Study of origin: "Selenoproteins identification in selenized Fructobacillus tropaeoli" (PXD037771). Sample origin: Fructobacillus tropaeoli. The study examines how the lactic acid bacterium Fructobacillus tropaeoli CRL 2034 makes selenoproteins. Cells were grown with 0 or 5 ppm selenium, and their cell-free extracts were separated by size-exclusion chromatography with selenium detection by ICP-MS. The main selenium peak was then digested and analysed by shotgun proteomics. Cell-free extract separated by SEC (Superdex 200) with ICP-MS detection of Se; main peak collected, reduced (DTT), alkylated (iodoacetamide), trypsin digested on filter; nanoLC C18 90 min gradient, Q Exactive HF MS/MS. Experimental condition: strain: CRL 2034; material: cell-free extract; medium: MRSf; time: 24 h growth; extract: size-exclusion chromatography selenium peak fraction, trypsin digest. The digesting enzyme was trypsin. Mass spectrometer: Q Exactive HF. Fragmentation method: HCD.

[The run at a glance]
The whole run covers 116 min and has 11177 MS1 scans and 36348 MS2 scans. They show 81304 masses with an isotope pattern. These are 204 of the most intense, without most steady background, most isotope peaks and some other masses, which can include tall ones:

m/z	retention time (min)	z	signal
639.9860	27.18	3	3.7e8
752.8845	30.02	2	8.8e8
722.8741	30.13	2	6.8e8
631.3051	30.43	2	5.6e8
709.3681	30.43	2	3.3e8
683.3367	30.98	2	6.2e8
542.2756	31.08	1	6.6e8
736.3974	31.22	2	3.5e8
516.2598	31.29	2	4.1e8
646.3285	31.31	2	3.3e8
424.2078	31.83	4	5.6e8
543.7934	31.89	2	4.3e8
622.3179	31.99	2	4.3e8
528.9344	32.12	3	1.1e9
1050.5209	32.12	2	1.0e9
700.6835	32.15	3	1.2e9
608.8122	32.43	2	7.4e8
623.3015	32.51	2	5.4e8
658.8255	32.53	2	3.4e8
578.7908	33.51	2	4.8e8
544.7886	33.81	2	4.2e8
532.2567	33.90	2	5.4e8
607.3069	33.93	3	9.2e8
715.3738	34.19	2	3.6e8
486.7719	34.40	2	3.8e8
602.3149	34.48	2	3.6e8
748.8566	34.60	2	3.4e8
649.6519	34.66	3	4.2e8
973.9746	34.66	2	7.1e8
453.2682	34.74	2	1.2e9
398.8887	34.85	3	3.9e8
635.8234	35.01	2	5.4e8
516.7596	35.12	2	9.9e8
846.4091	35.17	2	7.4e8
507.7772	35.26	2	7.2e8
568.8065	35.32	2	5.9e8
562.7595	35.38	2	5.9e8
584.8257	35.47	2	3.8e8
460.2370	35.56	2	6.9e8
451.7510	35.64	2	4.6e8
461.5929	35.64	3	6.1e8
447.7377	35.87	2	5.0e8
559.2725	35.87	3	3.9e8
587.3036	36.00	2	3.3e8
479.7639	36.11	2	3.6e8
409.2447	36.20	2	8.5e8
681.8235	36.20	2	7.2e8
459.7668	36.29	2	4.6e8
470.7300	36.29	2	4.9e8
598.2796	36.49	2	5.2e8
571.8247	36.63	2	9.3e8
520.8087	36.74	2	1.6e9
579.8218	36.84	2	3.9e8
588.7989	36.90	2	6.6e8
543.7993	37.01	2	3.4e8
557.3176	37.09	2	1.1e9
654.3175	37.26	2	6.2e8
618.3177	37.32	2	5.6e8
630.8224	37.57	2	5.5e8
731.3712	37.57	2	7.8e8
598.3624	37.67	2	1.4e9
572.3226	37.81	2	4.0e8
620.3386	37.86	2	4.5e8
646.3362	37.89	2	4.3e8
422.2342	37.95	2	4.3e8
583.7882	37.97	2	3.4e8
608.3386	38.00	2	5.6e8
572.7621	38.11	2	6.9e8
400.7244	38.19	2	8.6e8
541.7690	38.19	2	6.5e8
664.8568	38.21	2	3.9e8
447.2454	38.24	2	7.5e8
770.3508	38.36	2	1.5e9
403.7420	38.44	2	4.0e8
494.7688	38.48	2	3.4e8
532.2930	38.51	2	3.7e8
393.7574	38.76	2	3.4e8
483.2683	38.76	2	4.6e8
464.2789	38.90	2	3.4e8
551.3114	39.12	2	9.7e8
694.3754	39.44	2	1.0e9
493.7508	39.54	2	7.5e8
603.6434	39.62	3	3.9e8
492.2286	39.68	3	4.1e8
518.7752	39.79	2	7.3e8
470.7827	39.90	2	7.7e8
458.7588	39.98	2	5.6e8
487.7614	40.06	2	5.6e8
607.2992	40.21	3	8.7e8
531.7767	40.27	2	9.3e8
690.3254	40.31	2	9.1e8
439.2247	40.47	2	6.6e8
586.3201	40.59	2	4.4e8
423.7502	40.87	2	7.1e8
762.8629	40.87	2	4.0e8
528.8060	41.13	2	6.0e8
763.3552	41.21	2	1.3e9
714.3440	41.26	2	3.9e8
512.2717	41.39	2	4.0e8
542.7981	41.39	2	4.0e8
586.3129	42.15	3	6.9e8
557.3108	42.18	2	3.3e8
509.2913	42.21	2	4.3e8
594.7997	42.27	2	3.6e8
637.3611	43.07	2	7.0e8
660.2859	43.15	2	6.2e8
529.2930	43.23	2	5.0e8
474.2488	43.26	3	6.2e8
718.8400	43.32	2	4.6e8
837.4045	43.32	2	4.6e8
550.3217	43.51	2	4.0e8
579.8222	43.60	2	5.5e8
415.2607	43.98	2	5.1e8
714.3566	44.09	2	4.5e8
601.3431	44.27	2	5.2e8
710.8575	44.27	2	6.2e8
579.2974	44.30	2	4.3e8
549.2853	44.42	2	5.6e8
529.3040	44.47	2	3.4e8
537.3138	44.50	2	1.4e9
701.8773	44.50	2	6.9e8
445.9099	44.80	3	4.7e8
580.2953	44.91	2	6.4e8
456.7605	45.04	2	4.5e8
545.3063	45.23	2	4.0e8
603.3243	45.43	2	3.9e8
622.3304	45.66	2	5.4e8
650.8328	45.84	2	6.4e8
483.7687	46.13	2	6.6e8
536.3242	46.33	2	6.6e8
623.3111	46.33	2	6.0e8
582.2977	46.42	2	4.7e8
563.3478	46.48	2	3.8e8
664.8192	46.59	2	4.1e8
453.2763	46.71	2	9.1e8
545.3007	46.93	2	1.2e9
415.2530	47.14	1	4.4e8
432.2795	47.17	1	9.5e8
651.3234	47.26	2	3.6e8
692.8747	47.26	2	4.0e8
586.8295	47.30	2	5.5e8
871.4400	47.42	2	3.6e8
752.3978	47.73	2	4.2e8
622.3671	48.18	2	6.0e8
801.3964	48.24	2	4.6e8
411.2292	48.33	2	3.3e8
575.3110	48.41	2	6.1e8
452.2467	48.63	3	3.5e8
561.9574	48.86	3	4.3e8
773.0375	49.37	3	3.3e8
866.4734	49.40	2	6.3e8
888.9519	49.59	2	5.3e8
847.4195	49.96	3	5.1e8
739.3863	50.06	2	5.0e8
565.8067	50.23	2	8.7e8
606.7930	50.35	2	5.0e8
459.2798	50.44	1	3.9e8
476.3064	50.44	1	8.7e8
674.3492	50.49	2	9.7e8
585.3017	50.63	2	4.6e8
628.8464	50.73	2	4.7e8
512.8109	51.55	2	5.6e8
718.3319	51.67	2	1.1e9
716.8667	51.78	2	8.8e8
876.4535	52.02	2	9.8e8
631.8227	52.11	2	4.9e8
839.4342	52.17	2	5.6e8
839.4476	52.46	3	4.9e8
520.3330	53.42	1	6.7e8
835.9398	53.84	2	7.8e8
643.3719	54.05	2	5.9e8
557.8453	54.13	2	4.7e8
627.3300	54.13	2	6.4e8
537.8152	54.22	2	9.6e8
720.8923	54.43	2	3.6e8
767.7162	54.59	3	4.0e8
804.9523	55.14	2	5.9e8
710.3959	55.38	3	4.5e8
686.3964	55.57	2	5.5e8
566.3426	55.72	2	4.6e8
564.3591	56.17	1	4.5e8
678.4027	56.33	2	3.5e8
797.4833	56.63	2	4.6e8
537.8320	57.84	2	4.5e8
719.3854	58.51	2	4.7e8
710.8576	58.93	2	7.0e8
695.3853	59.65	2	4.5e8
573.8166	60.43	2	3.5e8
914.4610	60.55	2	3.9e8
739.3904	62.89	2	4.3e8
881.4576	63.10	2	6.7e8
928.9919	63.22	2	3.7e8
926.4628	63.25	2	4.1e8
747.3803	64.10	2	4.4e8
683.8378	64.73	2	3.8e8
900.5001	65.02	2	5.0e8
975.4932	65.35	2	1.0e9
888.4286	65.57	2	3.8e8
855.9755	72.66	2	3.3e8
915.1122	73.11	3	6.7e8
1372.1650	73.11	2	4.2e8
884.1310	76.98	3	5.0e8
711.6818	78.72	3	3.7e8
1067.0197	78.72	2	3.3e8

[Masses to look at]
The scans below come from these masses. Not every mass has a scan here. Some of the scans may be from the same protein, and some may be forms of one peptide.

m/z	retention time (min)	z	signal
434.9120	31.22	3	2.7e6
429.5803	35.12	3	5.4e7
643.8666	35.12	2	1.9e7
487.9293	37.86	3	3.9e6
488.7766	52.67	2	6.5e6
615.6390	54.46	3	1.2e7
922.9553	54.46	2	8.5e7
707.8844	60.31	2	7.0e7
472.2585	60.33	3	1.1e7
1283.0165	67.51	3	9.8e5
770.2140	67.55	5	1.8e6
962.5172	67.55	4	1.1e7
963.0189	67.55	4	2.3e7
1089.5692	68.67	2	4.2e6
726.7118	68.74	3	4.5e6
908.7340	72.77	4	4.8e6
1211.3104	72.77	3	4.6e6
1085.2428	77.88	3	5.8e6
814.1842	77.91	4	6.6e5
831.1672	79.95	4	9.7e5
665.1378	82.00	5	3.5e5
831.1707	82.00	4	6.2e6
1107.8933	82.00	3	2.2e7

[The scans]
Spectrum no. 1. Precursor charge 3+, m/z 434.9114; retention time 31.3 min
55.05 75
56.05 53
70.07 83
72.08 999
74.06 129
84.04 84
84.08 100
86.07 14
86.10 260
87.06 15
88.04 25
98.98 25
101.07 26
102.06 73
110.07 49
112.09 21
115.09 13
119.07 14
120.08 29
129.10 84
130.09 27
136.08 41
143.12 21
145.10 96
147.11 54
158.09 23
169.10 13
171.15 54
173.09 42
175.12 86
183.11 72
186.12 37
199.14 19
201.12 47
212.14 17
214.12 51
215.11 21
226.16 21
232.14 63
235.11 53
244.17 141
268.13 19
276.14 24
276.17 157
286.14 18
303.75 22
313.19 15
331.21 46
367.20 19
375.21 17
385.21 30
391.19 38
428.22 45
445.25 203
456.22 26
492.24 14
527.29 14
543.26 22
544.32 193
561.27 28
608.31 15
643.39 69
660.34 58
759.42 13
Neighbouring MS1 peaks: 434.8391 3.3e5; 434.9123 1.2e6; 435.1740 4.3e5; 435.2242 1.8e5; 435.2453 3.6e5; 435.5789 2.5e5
Hits:
- M(+15.99)KPSTVVVNVGR (99%)
What each peak is:
70.07	immonium P
72.08	immonium V
74.06	immonium T
84.08	immonium K-NH3
87.06	immonium N
112.09	immonium R-NH3
158.09	y1-NH3+
171.15	VV-CO internal
175.12	y1+
183.11	TV-H2O internal
186.12	VN-CO internal
199.14	VV internal
201.12	TV internal
212.14	b2-CH4SO+
214.12	VN internal
215.11	y2-NH3+
226.16	KP internal
232.14	y2+
268.13	PST-H2O internal
276.14	b2+
286.14	PST internal
331.21	y3+
385.21	PSTV internal
428.22	y4-NH3+
445.25	y4+
527.29	y5-NH3+
543.26	b5-H2O+
544.32	y5+
561.27	b5+
643.39	y6+
660.34	b6+
759.42	b7+

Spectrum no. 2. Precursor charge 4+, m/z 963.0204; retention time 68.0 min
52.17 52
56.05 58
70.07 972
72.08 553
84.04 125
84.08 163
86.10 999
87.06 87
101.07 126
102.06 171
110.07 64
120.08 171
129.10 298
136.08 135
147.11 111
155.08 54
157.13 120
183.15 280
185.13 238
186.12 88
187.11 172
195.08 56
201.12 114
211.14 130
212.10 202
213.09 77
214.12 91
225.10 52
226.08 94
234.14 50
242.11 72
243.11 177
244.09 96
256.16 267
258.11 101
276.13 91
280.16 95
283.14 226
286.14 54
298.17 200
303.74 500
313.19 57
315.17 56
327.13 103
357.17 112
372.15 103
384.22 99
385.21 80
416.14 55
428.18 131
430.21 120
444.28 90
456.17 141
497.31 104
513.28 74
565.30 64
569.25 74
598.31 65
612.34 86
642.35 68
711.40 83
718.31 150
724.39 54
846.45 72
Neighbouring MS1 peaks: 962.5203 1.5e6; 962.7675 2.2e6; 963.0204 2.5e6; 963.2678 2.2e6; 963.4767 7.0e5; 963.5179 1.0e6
Hits:
- IAAAGLDVVNQEPISPDNELLSLPNAFVLPHVAAHSK as its M+2 isotope (85%)
- anything else (15%)
What each peak is:
70.07	immonium P
72.08	immonium V
84.04	immonium E-H2O
84.08	immonium K-NH3
86.10	immonium L/I
87.06	immonium N
101.07	immonium Q
102.06	immonium E
110.07	immonium H
120.08	immonium F
129.10	y1-H2O+
147.11	y1+
157.13	a2+
183.15	PI-CO internal
185.13	b2+
186.12	VN-CO internal
201.12	IS internal
211.14	PI internal
212.10	PN internal
213.09	PD internal
214.12	VN internal
225.10	HS internal
226.08	NE-H2O internal
234.14	y2+
243.11	NQ internal
244.09	NE internal
256.16	b3+
258.11	QE internal
280.16	PIS-H2O internal
283.14	PNA internal
286.14	GLD internal
298.17	PIS internal
313.19	VVN internal
327.13	PDN internal
357.17	NEL internal
372.15	NQE internal
384.22	b5+
385.21	GLDV internal
430.21	PNAF internal
456.17	PDNE internal
497.31	b6+
513.28	y5+
612.34	b7+
711.40	b8+
846.45	y8+

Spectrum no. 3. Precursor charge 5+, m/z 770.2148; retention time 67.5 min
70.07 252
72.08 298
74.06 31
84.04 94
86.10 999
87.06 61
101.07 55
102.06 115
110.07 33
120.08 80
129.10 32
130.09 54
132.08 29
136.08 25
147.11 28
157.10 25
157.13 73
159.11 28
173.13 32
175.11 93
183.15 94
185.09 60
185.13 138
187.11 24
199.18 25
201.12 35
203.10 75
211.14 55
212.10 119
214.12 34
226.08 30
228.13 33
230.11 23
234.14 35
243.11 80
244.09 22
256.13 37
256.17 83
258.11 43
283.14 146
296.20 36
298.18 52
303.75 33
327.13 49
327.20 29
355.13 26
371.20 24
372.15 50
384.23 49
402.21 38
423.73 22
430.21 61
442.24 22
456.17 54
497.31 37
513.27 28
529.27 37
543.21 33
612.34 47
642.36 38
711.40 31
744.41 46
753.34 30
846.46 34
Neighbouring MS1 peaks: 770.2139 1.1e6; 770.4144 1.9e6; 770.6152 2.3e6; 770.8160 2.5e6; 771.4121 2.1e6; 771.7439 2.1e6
Hits:
- IAAAGLDVVNQEPISPDNELLSLPNAFVLPHVAAHSK (90%)
What each peak is:
70.07	immonium P
72.08	immonium V
74.06	y1++
84.04	immonium E-H2O
86.10	immonium L/I
87.06	immonium N
101.07	immonium Q
102.06	immonium E
110.07	immonium H
120.08	immonium F
129.10	y1-H2O+
130.09	y1-NH3+
147.11	y1+
157.10	SP-CO internal
157.13	a2+
173.13	IS-CO internal
183.15	PI-CO internal
185.09	SP internal
185.13	b2+
201.12	IS internal
211.14	PI internal
212.10	PN internal
214.12	VN internal
226.08	NE-H2O internal
230.11	QE-CO internal
234.14	y2+
243.11	NQ internal
244.09	NE internal
256.17	b3+
258.11	QE internal
283.14	PNA internal
298.18	PIS internal
327.13	PDN internal
327.20	b4+
371.20	y3+
372.15	NQE internal
384.23	b5+
423.73	y8++
430.21	PNAF internal
442.24	y4+
456.17	PDNE internal
497.31	b6+
513.27	y5+
529.27	PNAFV internal
612.34	b7+
642.36	PNAFVL internal
711.40	b8+
744.41	y14++
846.46	y8+

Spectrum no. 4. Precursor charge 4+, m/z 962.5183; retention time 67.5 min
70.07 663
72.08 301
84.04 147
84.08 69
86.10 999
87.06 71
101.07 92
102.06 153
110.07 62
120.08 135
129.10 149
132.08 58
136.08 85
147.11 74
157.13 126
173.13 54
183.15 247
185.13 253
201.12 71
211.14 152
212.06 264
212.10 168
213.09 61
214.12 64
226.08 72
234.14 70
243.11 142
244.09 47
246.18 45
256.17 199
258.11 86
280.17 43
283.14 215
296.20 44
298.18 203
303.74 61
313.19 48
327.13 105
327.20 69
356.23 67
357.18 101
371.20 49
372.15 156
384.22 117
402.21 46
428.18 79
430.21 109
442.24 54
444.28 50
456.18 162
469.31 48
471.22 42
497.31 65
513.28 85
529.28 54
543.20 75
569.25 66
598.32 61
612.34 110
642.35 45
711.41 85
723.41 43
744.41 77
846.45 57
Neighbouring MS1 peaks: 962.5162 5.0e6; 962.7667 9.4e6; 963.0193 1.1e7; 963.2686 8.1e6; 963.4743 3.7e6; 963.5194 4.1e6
The same neutral mass as scan 3, at another charge and at about the same time. Shared peaks include that scan's b8+, y1+, y2+, y3+, y4+, y5+, y8+ and y14++.
Hits:
- IAAAGLDVVNQEPISPDNELLSLPNAFVLPHVAAHSK (90%)
What each peak is:
70.07	immonium P
72.08	immonium V
84.04	immonium E-H2O
84.08	immonium K-NH3
86.10	immonium L/I
87.06	immonium N
101.07	immonium Q
102.06	immonium E
110.07	immonium H
120.08	immonium F
129.10	y1-H2O+
147.11	y1+
157.13	a2+
173.13	IS-CO internal
183.15	PI-CO internal
185.13	b2+
201.12	IS internal
211.14	PI internal
212.10	PN internal
213.09	PD internal
214.12	VN internal
226.08	NE-H2O internal
234.14	y2+
243.11	NQ internal
244.09	NE internal
256.17	b3+
258.11	QE internal
280.17	PIS-H2O internal
283.14	PNA internal
298.18	PIS internal
313.19	VVN internal
327.13	PDN internal
327.20	b4+
356.23	a5+
357.18	NEL internal
371.20	y3+
372.15	NQE internal
384.22	b5+
430.21	PNAF internal
442.24	y4+
456.18	PDNE internal
469.31	a6+
471.22	VNQE internal
497.31	b6+
513.28	y5+
529.28	PNAFV internal
569.25	PDNEL internal
612.34	b7+
711.41	b8+
744.41	y14++
846.45	y8+

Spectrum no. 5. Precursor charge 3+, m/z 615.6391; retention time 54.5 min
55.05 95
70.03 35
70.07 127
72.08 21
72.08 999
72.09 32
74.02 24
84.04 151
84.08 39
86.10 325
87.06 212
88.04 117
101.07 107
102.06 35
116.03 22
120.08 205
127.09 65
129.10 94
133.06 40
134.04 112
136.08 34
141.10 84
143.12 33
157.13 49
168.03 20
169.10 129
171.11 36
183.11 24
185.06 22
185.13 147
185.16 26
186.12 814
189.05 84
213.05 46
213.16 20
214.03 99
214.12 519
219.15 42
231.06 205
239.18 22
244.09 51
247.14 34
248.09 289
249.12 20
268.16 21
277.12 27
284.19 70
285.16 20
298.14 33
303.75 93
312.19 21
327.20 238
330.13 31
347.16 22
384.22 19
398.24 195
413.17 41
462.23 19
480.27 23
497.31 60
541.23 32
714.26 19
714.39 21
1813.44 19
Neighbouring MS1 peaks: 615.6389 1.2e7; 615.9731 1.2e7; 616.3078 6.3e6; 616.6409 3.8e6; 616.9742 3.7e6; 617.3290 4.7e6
Hits:
- NVLAVFEGKPAEDQVND (90%)
What each peak is:
70.07	immonium P
72.08	immonium V
84.04	immonium E-H2O
84.08	immonium K-NH3
86.10	immonium L/I
87.06	a1+
88.04	immonium D
101.07	immonium Q
102.06	immonium E
116.03	y1-H2O+
120.08	immonium F
134.04	y1+
141.10	PA-CO internal
143.12	AV-CO internal
157.13	LA-CO internal
169.10	PA internal
171.11	AV internal
185.13	LA internal
185.16	VL-CO internal
186.12	a2+
213.16	VL internal
214.12	b2+
219.15	VF-CO internal
231.06	y2-NH3+
244.09	DQ internal
247.14	VF internal
248.09	y2+
249.12	FE-CO internal
277.12	FE internal
284.19	VLA internal
298.14	PAE internal
327.20	b3+
330.13	y3-NH3+
347.16	y3+
398.24	b4+
413.17	PAED internal
497.31	b5+

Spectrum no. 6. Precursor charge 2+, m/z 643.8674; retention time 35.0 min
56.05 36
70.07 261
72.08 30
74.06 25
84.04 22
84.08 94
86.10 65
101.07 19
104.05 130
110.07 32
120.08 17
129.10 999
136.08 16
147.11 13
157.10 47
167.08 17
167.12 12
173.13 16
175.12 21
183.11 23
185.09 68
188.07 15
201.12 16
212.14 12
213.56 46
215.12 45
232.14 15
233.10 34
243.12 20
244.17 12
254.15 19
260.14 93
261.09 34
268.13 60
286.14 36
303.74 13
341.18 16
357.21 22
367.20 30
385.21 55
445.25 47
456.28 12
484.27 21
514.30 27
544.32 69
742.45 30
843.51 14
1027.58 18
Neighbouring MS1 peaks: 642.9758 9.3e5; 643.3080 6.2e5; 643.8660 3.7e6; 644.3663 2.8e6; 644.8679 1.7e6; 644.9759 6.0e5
Compared with scan 1, this peptide measures about 15.99 Da lighter. The peaks in common include that scan's y1+, y2+, y4+ and y5+. Shifted by that mass: that scan's b2+ to 260.14.
Hits:
- MKPSTVVVNVGR (98%)
What each peak is:
70.07	immonium P
72.08	immonium V
74.06	immonium T
84.08	immonium K-NH3
104.05	immonium M
175.12	y1+
232.14	y2+
243.12	b2-NH3+
260.14	b2+
268.13	PST-H2O internal
286.14	PST internal
385.21	PSTV internal
445.25	y4+
484.27	PSTVV internal
514.30	y10++
544.32	y5+
742.45	y7+
843.51	y8+
1027.58	y10+

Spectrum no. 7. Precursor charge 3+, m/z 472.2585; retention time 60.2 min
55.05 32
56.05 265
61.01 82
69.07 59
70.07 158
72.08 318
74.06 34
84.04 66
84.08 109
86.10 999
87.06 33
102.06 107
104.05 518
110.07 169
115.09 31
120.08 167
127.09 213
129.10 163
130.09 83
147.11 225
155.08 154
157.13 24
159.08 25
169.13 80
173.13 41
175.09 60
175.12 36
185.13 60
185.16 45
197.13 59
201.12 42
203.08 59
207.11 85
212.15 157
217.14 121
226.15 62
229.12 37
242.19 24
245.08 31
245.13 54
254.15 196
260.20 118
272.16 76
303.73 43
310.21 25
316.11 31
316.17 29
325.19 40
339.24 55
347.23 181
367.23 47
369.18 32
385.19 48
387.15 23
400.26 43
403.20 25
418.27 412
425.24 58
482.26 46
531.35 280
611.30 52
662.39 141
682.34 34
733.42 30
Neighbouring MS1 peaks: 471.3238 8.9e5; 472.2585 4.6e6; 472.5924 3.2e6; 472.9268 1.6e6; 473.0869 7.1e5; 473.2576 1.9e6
Hits:
- GPVIDEAAMIASLK (99%)
What each peak is:
70.07	immonium P
72.08	immonium V
74.06	y1++
84.04	immonium E-H2O
84.08	immonium K-NH3
86.10	immonium L/I
102.06	immonium E
104.05	immonium M
127.09	a2+
129.10	y1-H2O+
130.09	y1-NH3+
147.11	y1+
155.08	b2+
157.13	IA-CO internal
159.08	AS internal
169.13	PV-CO internal
175.09	AM-CO internal
185.13	IA internal
197.13	PV internal
201.12	y4-NH3++
203.08	AM internal
217.14	MI-CO internal
226.15	a3+
229.12	ID internal
242.19	y2-H2O+
245.08	DE internal
245.13	MI internal
254.15	b3+
260.20	y2+
272.16	IAS internal
310.21	PVI internal
316.11	DEA internal
316.17	AMI internal
339.24	a4+
347.23	y3+
367.23	b4+
387.15	DEAA internal
400.26	y4-H2O+
403.20	MIAS internal
418.27	y4+
425.24	PVID internal
482.26	b5+
531.35	y5+
611.30	b6+
662.39	y6+
682.34	b7+
733.42	y7+

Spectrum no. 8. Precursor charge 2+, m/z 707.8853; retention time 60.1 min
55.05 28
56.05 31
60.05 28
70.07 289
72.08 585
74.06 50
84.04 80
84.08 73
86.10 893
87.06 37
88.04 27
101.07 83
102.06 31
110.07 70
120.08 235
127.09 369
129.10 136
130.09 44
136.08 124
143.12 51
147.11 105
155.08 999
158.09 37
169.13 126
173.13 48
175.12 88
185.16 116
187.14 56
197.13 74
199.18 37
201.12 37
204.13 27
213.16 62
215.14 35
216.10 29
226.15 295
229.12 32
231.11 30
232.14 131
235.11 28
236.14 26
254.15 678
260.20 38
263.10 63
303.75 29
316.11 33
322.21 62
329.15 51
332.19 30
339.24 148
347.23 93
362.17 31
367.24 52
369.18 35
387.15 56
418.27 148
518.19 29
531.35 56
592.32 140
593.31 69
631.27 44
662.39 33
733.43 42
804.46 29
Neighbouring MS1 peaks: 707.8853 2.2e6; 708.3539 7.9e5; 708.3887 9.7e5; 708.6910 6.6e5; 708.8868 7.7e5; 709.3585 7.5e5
Same neutral mass as scan 7, at another charge and at about the same time. Recurring here: scan 7's b4+, y1+, y2+, y3+, y4+, y5+, y6+ and y7+.
Hits:
- GPVIDEAAMIASLK (99%)
What each peak is:
60.05	immonium S
70.07	immonium P
72.08	immonium V
84.04	immonium E-H2O
84.08	immonium K-NH3
86.10	immonium L/I
88.04	immonium D
102.06	immonium E
127.09	a2+
129.10	y1-H2O+
130.09	y1-NH3+
147.11	y1+
155.08	b2+
169.13	PV-CO internal
173.13	SL-CO internal
185.16	VI-CO internal
197.13	PV internal
201.12	SL internal
213.16	VI internal
226.15	a3+
229.12	ID internal
236.14	b3-H2O+
254.15	b3+
260.20	y2+
316.11	DEA internal
339.24	a4+
347.23	y3+
367.24	b4+
387.15	DEAA internal
418.27	y4+
531.35	y5+
662.39	y6+
733.43	y7+
804.46	y8+

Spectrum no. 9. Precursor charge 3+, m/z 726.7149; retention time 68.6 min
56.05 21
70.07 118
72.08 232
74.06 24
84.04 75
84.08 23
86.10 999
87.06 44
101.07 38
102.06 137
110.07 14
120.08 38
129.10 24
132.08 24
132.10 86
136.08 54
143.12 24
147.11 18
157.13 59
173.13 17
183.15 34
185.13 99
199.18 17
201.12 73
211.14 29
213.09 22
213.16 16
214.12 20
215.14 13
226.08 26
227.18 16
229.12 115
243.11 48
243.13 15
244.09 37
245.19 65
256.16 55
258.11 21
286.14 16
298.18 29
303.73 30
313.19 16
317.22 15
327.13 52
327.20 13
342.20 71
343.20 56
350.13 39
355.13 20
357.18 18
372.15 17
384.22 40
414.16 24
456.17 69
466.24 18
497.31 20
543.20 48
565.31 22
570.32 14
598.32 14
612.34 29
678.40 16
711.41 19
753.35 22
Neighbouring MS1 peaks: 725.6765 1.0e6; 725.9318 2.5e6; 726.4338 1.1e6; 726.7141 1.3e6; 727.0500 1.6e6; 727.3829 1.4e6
Relative to scan 3, this peptide measures about 1668.91 Da lighter. The peaks in common include scan 3's b2+, b3+, b4+, b5+, b6+, b7+ and b8+.
Hits:
- IAAAGLDVVNQEPISPDNELL (90%)
What each peak is:
70.07	immonium P
72.08	immonium V
84.04	immonium E-H2O
86.10	immonium L/I
87.06	immonium N
101.07	immonium Q
102.06	immonium E
132.10	y1+
157.13	a2+
173.13	IS-CO internal
183.15	PI-CO internal
185.13	b2+
201.12	IS internal
211.14	PI internal
213.09	PD internal
214.12	VN internal
215.14	EL-CO internal
226.08	NE-H2O internal
227.18	y2-H2O+
229.12	LD internal
243.11	NQ internal
243.13	EL internal
244.09	NE internal
245.19	y2+
256.16	b3+
258.11	QE internal
286.14	GLD internal
298.18	PIS internal
313.19	VVN internal
327.13	PDN internal
327.20	b4+
357.18	NEL internal
372.15	NQE internal
384.22	b5+
414.16	SPDN internal
456.17	PDNE internal
497.31	b6+
612.34	b7+
711.41	b8+

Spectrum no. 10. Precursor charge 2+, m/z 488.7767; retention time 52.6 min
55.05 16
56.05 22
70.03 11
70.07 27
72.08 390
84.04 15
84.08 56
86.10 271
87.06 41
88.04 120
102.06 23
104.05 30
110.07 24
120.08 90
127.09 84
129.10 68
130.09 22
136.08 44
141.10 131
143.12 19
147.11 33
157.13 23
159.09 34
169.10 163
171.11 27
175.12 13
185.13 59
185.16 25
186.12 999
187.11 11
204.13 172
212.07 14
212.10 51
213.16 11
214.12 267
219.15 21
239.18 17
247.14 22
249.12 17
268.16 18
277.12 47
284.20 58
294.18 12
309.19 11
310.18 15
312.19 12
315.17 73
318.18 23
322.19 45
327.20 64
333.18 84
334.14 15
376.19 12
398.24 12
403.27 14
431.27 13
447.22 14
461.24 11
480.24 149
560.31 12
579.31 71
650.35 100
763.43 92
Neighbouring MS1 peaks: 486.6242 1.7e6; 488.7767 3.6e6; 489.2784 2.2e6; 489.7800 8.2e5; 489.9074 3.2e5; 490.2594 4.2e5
Compared with scan 5, the neutral mass is about 868.36 Da lighter. Shared peaks include that scan's b2+, b3+ and b4+.
Hits:
- NVLAVFEGK (99%)
What each peak is:
72.08	immonium V
84.04	immonium E-H2O
84.08	immonium K-NH3
86.10	immonium L/I
87.06	a1+
102.06	immonium E
120.08	immonium F
129.10	y1-H2O+
130.09	y1-NH3+
143.12	AV-CO internal
147.11	y1+
157.13	LA-CO internal
171.11	AV internal
185.13	LA internal
185.16	VL-CO internal
186.12	a2+
187.11	y2-NH3+
204.13	y2+
213.16	VL internal
214.12	b2+
219.15	VF-CO internal
247.14	VF internal
249.12	FE-CO internal
277.12	FE internal
284.20	VLA internal
309.19	b3-H2O+
310.18	b3-NH3+
315.17	y3-H2O+
318.18	AVF internal
327.20	b3+
333.18	y3+
334.14	FEG internal
376.19	VFE internal
398.24	b4+
431.27	LAVF internal
447.22	AVFE internal
480.24	y4+
579.31	y5+
650.35	y6+
763.43	y7+

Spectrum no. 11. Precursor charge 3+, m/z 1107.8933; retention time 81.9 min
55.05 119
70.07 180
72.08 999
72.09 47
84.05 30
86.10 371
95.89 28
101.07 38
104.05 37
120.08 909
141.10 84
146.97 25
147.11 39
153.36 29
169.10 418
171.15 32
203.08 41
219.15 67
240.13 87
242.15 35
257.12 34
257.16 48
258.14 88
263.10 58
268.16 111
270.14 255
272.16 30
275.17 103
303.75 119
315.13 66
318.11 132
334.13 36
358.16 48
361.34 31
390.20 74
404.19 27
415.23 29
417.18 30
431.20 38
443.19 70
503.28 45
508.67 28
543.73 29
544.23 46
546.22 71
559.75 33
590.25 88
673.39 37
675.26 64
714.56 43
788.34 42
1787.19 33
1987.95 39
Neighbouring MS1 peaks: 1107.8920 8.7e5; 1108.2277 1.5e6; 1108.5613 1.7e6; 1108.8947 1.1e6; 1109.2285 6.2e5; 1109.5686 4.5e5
Hits:
- MADLDEIFQQADFVVSALPATPSTTGLIDQK (90%)
What each peak is:
70.07	immonium P
72.08	immonium V
84.05	immonium E-H2O
86.10	immonium L/I
101.07	immonium Q
104.05	immonium M
120.08	immonium F
141.10	PA-CO internal
147.11	y1+
169.10	PA internal
203.08	b2+
257.12	QQ internal
257.16	y2-H2O+
258.14	y2-NH3+
263.10	DF internal
270.14	PAT internal
275.17	y2+
315.13	QAD internal
318.11	b3+
358.16	LDE internal
390.20	y3+
404.19	FQQ internal
431.20	b4+
443.19	QQAD internal
503.28	y4+
546.22	b5+
673.39	y6+
675.26	b6+
788.34	b7+

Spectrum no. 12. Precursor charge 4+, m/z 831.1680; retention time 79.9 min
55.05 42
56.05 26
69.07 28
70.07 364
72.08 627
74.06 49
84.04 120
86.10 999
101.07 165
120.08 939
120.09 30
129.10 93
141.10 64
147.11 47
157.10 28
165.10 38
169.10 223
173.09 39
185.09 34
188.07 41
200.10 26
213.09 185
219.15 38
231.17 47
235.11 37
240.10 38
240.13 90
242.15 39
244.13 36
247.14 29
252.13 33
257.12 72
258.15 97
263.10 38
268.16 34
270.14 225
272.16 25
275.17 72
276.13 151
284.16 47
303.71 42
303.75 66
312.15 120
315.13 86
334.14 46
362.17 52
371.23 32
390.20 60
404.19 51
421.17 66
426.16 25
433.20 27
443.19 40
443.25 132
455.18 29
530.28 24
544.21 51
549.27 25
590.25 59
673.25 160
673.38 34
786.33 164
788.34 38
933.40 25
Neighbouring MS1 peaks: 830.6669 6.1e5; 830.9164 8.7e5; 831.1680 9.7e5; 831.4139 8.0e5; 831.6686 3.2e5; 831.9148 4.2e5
The same neutral mass as scan 11, at another charge, but 2 min earlier. Recurring here: that scan's b7+, y1+, y2+, y3+ and y6+.
Hits:
- MADLDEIFQQADFVVSALPATPSTTGLIDQK (60%)
- anything else (40%)
What each peak is:
70.07	immonium P
72.08	immonium V
74.06	y1++
84.04	immonium E-H2O
86.10	immonium L/I
101.07	immonium Q
120.08	immonium F
129.10	y1-H2O+
141.10	PA-CO internal
147.11	y1+
157.10	PS-CO internal
169.10	PA internal
173.09	AT internal
185.09	PS internal
200.10	QA internal
219.15	FV-CO internal
235.11	DF-CO internal
247.14	FV internal
252.13	PAT-H2O internal
257.12	QQ internal
258.15	y2-NH3+
263.10	DF internal
270.14	PAT internal
272.16	SAL internal
275.17	y2+
276.13	FQ internal
315.13	QAD internal
334.14	ADF internal
362.17	DFV internal
371.23	VSAL internal
390.20	y3+
404.19	FQQ internal
433.20	ADFV internal
443.19	QQAD internal
530.28	y10++
673.38	y6+
788.34	b7+

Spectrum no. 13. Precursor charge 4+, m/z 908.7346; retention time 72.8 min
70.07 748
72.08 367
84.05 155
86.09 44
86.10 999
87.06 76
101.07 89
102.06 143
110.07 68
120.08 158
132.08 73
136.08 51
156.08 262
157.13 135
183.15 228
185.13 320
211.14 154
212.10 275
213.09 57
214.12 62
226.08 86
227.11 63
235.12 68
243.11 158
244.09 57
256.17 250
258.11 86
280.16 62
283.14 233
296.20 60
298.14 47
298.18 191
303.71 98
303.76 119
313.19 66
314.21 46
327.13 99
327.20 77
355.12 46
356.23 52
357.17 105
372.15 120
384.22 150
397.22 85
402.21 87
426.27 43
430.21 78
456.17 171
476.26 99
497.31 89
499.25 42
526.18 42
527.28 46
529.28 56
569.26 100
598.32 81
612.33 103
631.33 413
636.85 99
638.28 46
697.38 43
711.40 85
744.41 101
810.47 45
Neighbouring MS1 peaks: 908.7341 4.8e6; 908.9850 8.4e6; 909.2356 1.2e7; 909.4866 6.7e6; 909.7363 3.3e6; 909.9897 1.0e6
Relative to scan 3, the neutral mass is about 215.13 Da lighter. Recurring here: scan 3's b2+, b3+, b4+, b5+, b6+, b7+ and b8+. Shifted by that mass, divided by the ion's charge: scan 3's y3+ to 156.08 (y1+ here), y4+ to 227.11 (y2+ here), y8+ to 631.33 (y6+ here), y14++ to 636.85 (y12++ here).
Hits:
- IAAAGLDVVNQEPISPDNELLSLPNAFVLPHVAAH (90%)
What each peak is:
70.07	immonium P
72.08	immonium V
84.05	immonium E-H2O
86.10	immonium L/I
87.06	immonium N
101.07	immonium Q
102.06	immonium E
110.07	immonium H
120.08	immonium F
156.08	y1+
157.13	a2+
183.15	PI-CO internal
185.13	b2+
211.14	PI internal
212.10	PN internal
213.09	PD internal
214.12	VN internal
226.08	NE-H2O internal
227.11	y2+
235.12	PH internal
243.11	NQ internal
244.09	NE internal
256.17	b3+
258.11	QE internal
283.14	PNA internal
296.20	LLS-H2O internal
313.19	VVN internal
314.21	LLS internal
327.13	PDN internal
327.20	b4+
356.23	a5+
357.17	NEL internal
372.15	NQE internal
384.22	b5+
397.22	y4+
430.21	PNAF internal
456.17	PDNE internal
476.26	PHVAA internal
497.31	b6+
529.28	PNAFV internal
569.26	PDNEL internal
612.33	b7+
631.33	y6+
636.85	y12++
711.40	b8+
744.41	y7+
810.47	b9+

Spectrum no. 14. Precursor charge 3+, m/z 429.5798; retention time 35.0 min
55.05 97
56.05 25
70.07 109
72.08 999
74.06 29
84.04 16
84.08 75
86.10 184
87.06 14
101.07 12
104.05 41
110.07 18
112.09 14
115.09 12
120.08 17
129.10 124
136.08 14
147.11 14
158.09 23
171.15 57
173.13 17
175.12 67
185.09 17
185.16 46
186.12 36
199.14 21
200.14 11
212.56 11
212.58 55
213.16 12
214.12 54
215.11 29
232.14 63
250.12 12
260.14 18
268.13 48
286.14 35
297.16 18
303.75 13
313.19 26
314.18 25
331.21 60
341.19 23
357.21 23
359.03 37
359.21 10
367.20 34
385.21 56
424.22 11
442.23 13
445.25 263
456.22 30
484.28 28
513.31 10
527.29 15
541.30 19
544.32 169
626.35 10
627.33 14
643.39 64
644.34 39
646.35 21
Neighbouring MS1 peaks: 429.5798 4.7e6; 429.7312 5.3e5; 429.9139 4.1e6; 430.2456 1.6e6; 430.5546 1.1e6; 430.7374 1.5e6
The same neutral mass as scan 6, in a different charge state and at about the same time. Shared peaks include scan 6's b2+, y1+, y2+, y4+ and y5+.
Hits:
- MKPSTVVVNVGR (99%)
What each peak is:
70.07	immonium P
72.08	immonium V
74.06	immonium T
84.08	immonium K-NH3
87.06	immonium N
104.05	immonium M
112.09	immonium R-NH3
158.09	y1-NH3+
171.15	VV-CO internal
175.12	y1+
185.09	PS internal
186.12	VN-CO internal
199.14	VV internal
214.12	VN internal
215.11	y2-NH3+
232.14	y2+
260.14	b2+
268.13	PST-H2O internal
286.14	PST internal
313.19	KPS internal
314.18	y3-NH3+
331.21	y3+
385.21	PSTV internal
445.25	y4+
484.28	PSTVV internal
544.32	y5+
643.39	y6+
644.34	b6+

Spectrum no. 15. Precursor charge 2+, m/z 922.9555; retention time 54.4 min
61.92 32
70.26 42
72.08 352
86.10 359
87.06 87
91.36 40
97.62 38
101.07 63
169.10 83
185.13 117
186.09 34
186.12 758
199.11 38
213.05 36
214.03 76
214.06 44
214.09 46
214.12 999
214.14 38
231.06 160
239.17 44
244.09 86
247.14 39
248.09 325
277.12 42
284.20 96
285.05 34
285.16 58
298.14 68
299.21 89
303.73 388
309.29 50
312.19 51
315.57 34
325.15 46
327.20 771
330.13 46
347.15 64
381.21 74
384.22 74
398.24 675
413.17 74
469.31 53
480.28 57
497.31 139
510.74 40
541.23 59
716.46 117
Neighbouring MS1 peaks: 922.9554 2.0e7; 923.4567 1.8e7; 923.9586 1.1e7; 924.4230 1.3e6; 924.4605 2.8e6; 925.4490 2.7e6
The same neutral mass as scan 5, in a different charge state and at about the same time. Shared peaks include scan 5's b2+, b3+, b4+, b5+, y2+ and y3+.
Hits:
- NVLAVFEGKPAEDQVND (90%)
What each peak is:
72.08	immonium V
86.10	immonium L/I
87.06	a1+
101.07	immonium Q
169.10	PA internal
185.13	LA internal
186.12	a2+
214.12	b2+
231.06	y2-NH3+
244.09	DQ internal
247.14	VF internal
248.09	y2+
277.12	FE internal
284.20	VLA internal
298.14	PAE internal
299.21	a3+
327.20	b3+
330.13	y3-NH3+
347.15	y3+
381.21	b4-NH3+
398.24	b4+
413.17	PAED internal
469.31	a5+
480.28	b5-NH3+
497.31	b5+
541.23	PAEDQ internal

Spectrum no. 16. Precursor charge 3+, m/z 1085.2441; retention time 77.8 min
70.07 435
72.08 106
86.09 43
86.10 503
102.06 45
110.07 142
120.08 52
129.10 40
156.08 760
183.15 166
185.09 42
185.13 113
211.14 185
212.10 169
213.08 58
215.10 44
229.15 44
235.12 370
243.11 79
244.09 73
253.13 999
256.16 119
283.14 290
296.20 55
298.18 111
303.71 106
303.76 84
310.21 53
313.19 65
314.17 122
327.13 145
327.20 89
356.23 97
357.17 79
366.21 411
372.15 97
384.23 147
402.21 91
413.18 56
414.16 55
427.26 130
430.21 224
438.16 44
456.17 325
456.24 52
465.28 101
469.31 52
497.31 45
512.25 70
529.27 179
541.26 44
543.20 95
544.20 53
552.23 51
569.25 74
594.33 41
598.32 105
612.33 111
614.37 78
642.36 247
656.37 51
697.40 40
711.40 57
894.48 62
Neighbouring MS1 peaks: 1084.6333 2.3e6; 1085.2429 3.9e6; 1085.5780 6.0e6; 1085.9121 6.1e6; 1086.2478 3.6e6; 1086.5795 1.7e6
Against scan 13, the neutral mass is about 378.20 Da lighter. The peaks in common include that scan's b2+, b3+, b4+, b5+, b6+, b7+, b8+ and y1+. Shifted by that mass: that scan's y6+ to 253.13 (y2+ here), y7+ to 366.21 (y3+ here).
Hits:
- IAAAGLDVVNQEPISPDNELLSLPNAFVLPH (90%)
What each peak is:
70.07	immonium P
72.08	immonium V
86.10	immonium L/I
102.06	immonium E
110.07	immonium H
120.08	immonium F
156.08	y1+
183.15	PI-CO internal
185.09	SP internal
185.13	b2+
211.14	PI internal
212.10	PN internal
213.08	PD internal
215.10	DV internal
235.12	y2-H2O+
243.11	NQ internal
244.09	NE internal
253.13	y2+
256.16	b3+
283.14	PNA internal
298.18	PIS internal
310.21	VLP internal
313.19	VVN internal
314.17	DVV internal
327.13	PDN internal
327.20	b4+
356.23	a5+
357.17	NEL internal
366.21	y3+
372.15	NQE internal
384.23	b5+
414.16	SPDN internal
427.26	LDVV internal
430.21	PNAF internal
456.17	PDNE internal
465.28	y4+
469.31	a6+
497.31	b6+
529.27	PNAFV internal
569.25	PDNEL internal
594.33	b7-H2O+
612.33	b7+
642.36	PNAFVL internal
711.40	b8+
894.48	y8+

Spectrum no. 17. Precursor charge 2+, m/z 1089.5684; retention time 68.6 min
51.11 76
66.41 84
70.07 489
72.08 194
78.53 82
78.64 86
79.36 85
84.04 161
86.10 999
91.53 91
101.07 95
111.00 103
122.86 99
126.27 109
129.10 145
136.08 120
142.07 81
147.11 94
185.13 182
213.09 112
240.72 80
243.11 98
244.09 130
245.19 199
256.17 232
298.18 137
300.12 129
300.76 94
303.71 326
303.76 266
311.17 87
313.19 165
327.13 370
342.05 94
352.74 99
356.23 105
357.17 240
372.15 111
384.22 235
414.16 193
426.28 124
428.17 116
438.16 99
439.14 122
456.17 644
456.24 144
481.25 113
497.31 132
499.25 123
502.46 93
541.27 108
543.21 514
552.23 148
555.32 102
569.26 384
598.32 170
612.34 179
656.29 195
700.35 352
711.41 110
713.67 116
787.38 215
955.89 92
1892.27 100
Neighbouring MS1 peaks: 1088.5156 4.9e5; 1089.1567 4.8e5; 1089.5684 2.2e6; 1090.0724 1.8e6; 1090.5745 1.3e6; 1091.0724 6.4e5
The same neutral mass as scan 9, at another charge and at about the same time. Shared peaks include scan 9's b2+, b3+, b5+, b6+, b7+, b8+ and y2+.
Hits:
- IAAAGLDVVNQEPISPDNELL (90%)
What each peak is:
70.07	immonium P
72.08	immonium V
84.04	immonium E-H2O
86.10	immonium L/I
101.07	immonium Q
185.13	b2+
245.19	y2+
256.17	b3+
298.18	PIS internal
313.19	VVN internal
327.13	PDN internal
356.23	a5+
357.17	NEL internal
372.15	NQE internal
384.22	b5+
414.16	SPDN internal
456.17	PDNE internal
497.31	b6+
569.26	PDNEL internal
612.34	b7+
700.35	y6+
711.41	b8+
787.38	y7+

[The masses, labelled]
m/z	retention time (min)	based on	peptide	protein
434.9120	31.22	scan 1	M(+15.99)KPSTVVVNVGR	S-adenosyl-L-homocysteine hydrolase NAD binding domain-containing protein (A0A3F3H1Z2)
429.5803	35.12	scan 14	MKPSTVVVNVGR	S-adenosyl-L-homocysteine hydrolase NAD binding domain-containing protein (A0A3F3H1Z2)
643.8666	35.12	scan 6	MKPSTVVVNVGR	S-adenosyl-L-homocysteine hydrolase NAD binding domain-containing protein (A0A3F3H1Z2)
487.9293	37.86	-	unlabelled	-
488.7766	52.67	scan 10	NVLAVFEGK	S-adenosyl-L-homocysteine hydrolase NAD binding domain-containing protein (A0A3F3H1Z2)
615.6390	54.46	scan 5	NVLAVFEGKPAEDQVND	S-adenosyl-L-homocysteine hydrolase NAD binding domain-containing protein (A0A3F3H1Z2)
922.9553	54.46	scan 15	NVLAVFEGKPAEDQVND	S-adenosyl-L-homocysteine hydrolase NAD binding domain-containing protein (A0A3F3H1Z2)
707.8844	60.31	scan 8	GPVIDEAAMIASLK	S-adenosyl-L-homocysteine hydrolase NAD binding domain-containing protein (A0A3F3H1Z2)
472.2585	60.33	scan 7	GPVIDEAAMIASLK	S-adenosyl-L-homocysteine hydrolase NAD binding domain-containing protein (A0A3F3H1Z2)
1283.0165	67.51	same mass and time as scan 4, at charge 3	IAAAGLDVVNQEPISPDNELLSLPNAFVLPHVAAHSK	S-adenosyl-L-homocysteine hydrolase NAD binding domain-containing protein (A0A3F3H1Z2)
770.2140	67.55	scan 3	IAAAGLDVVNQEPISPDNELLSLPNAFVLPHVAAHSK	S-adenosyl-L-homocysteine hydrolase NAD binding domain-containing protein (A0A3F3H1Z2)
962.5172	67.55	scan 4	IAAAGLDVVNQEPISPDNELLSLPNAFVLPHVAAHSK	S-adenosyl-L-homocysteine hydrolase NAD binding domain-containing protein (A0A3F3H1Z2)
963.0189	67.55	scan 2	IAAAGLDVVNQEPISPDNELLSLPNAFVLPHVAAHSK as its M+2 isotope	S-adenosyl-L-homocysteine hydrolase NAD binding domain-containing protein (A0A3F3H1Z2)
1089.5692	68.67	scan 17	IAAAGLDVVNQEPISPDNELL	S-adenosyl-L-homocysteine hydrolase NAD binding domain-containing protein (A0A3F3H1Z2)
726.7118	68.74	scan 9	IAAAGLDVVNQEPISPDNELL	S-adenosyl-L-homocysteine hydrolase NAD binding domain-containing protein (A0A3F3H1Z2)
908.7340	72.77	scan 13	IAAAGLDVVNQEPISPDNELLSLPNAFVLPHVAAH	S-adenosyl-L-homocysteine hydrolase NAD binding domain-containing protein (A0A3F3H1Z2)
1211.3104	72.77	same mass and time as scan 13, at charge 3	IAAAGLDVVNQEPISPDNELLSLPNAFVLPHVAAH	S-adenosyl-L-homocysteine hydrolase NAD binding domain-containing protein (A0A3F3H1Z2)
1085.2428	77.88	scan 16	IAAAGLDVVNQEPISPDNELLSLPNAFVLPH	S-adenosyl-L-homocysteine hydrolase NAD binding domain-containing protein (A0A3F3H1Z2)
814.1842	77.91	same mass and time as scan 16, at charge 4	IAAAGLDVVNQEPISPDNELLSLPNAFVLPH	S-adenosyl-L-homocysteine hydrolase NAD binding domain-containing protein (A0A3F3H1Z2)
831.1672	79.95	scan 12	MADLDEIFQQADFVVSALPATPSTTGLIDQK (uncertain)	S-adenosyl-L-homocysteine hydrolase NAD binding domain-containing protein (A0A3F3H1Z2), if the peptide is right
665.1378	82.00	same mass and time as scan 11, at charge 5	MADLDEIFQQADFVVSALPATPSTTGLIDQK	S-adenosyl-L-homocysteine hydrolase NAD binding domain-containing protein (A0A3F3H1Z2)
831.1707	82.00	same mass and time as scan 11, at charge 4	MADLDEIFQQADFVVSALPATPSTTGLIDQK	S-adenosyl-L-homocysteine hydrolase NAD binding domain-containing protein (A0A3F3H1Z2)
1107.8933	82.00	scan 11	MADLDEIFQQADFVVSALPATPSTTGLIDQK	S-adenosyl-L-homocysteine hydrolase NAD binding domain-containing protein (A0A3F3H1Z2)

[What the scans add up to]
- Scans 1, 2, 3, 4, 5, 6, 7, 8, 9, 10, 11, 13, 14, 15, 16 and 17: 9 peptides of S-adenosyl-L-homocysteine hydrolase NAD binding domain-containing protein (FTRO_0060500, A0A3F3H1Z2). These scans cover residues 181-211, 216-241, 245-281 and 294-310 of its 310 residues. Scan 12 may belong here too.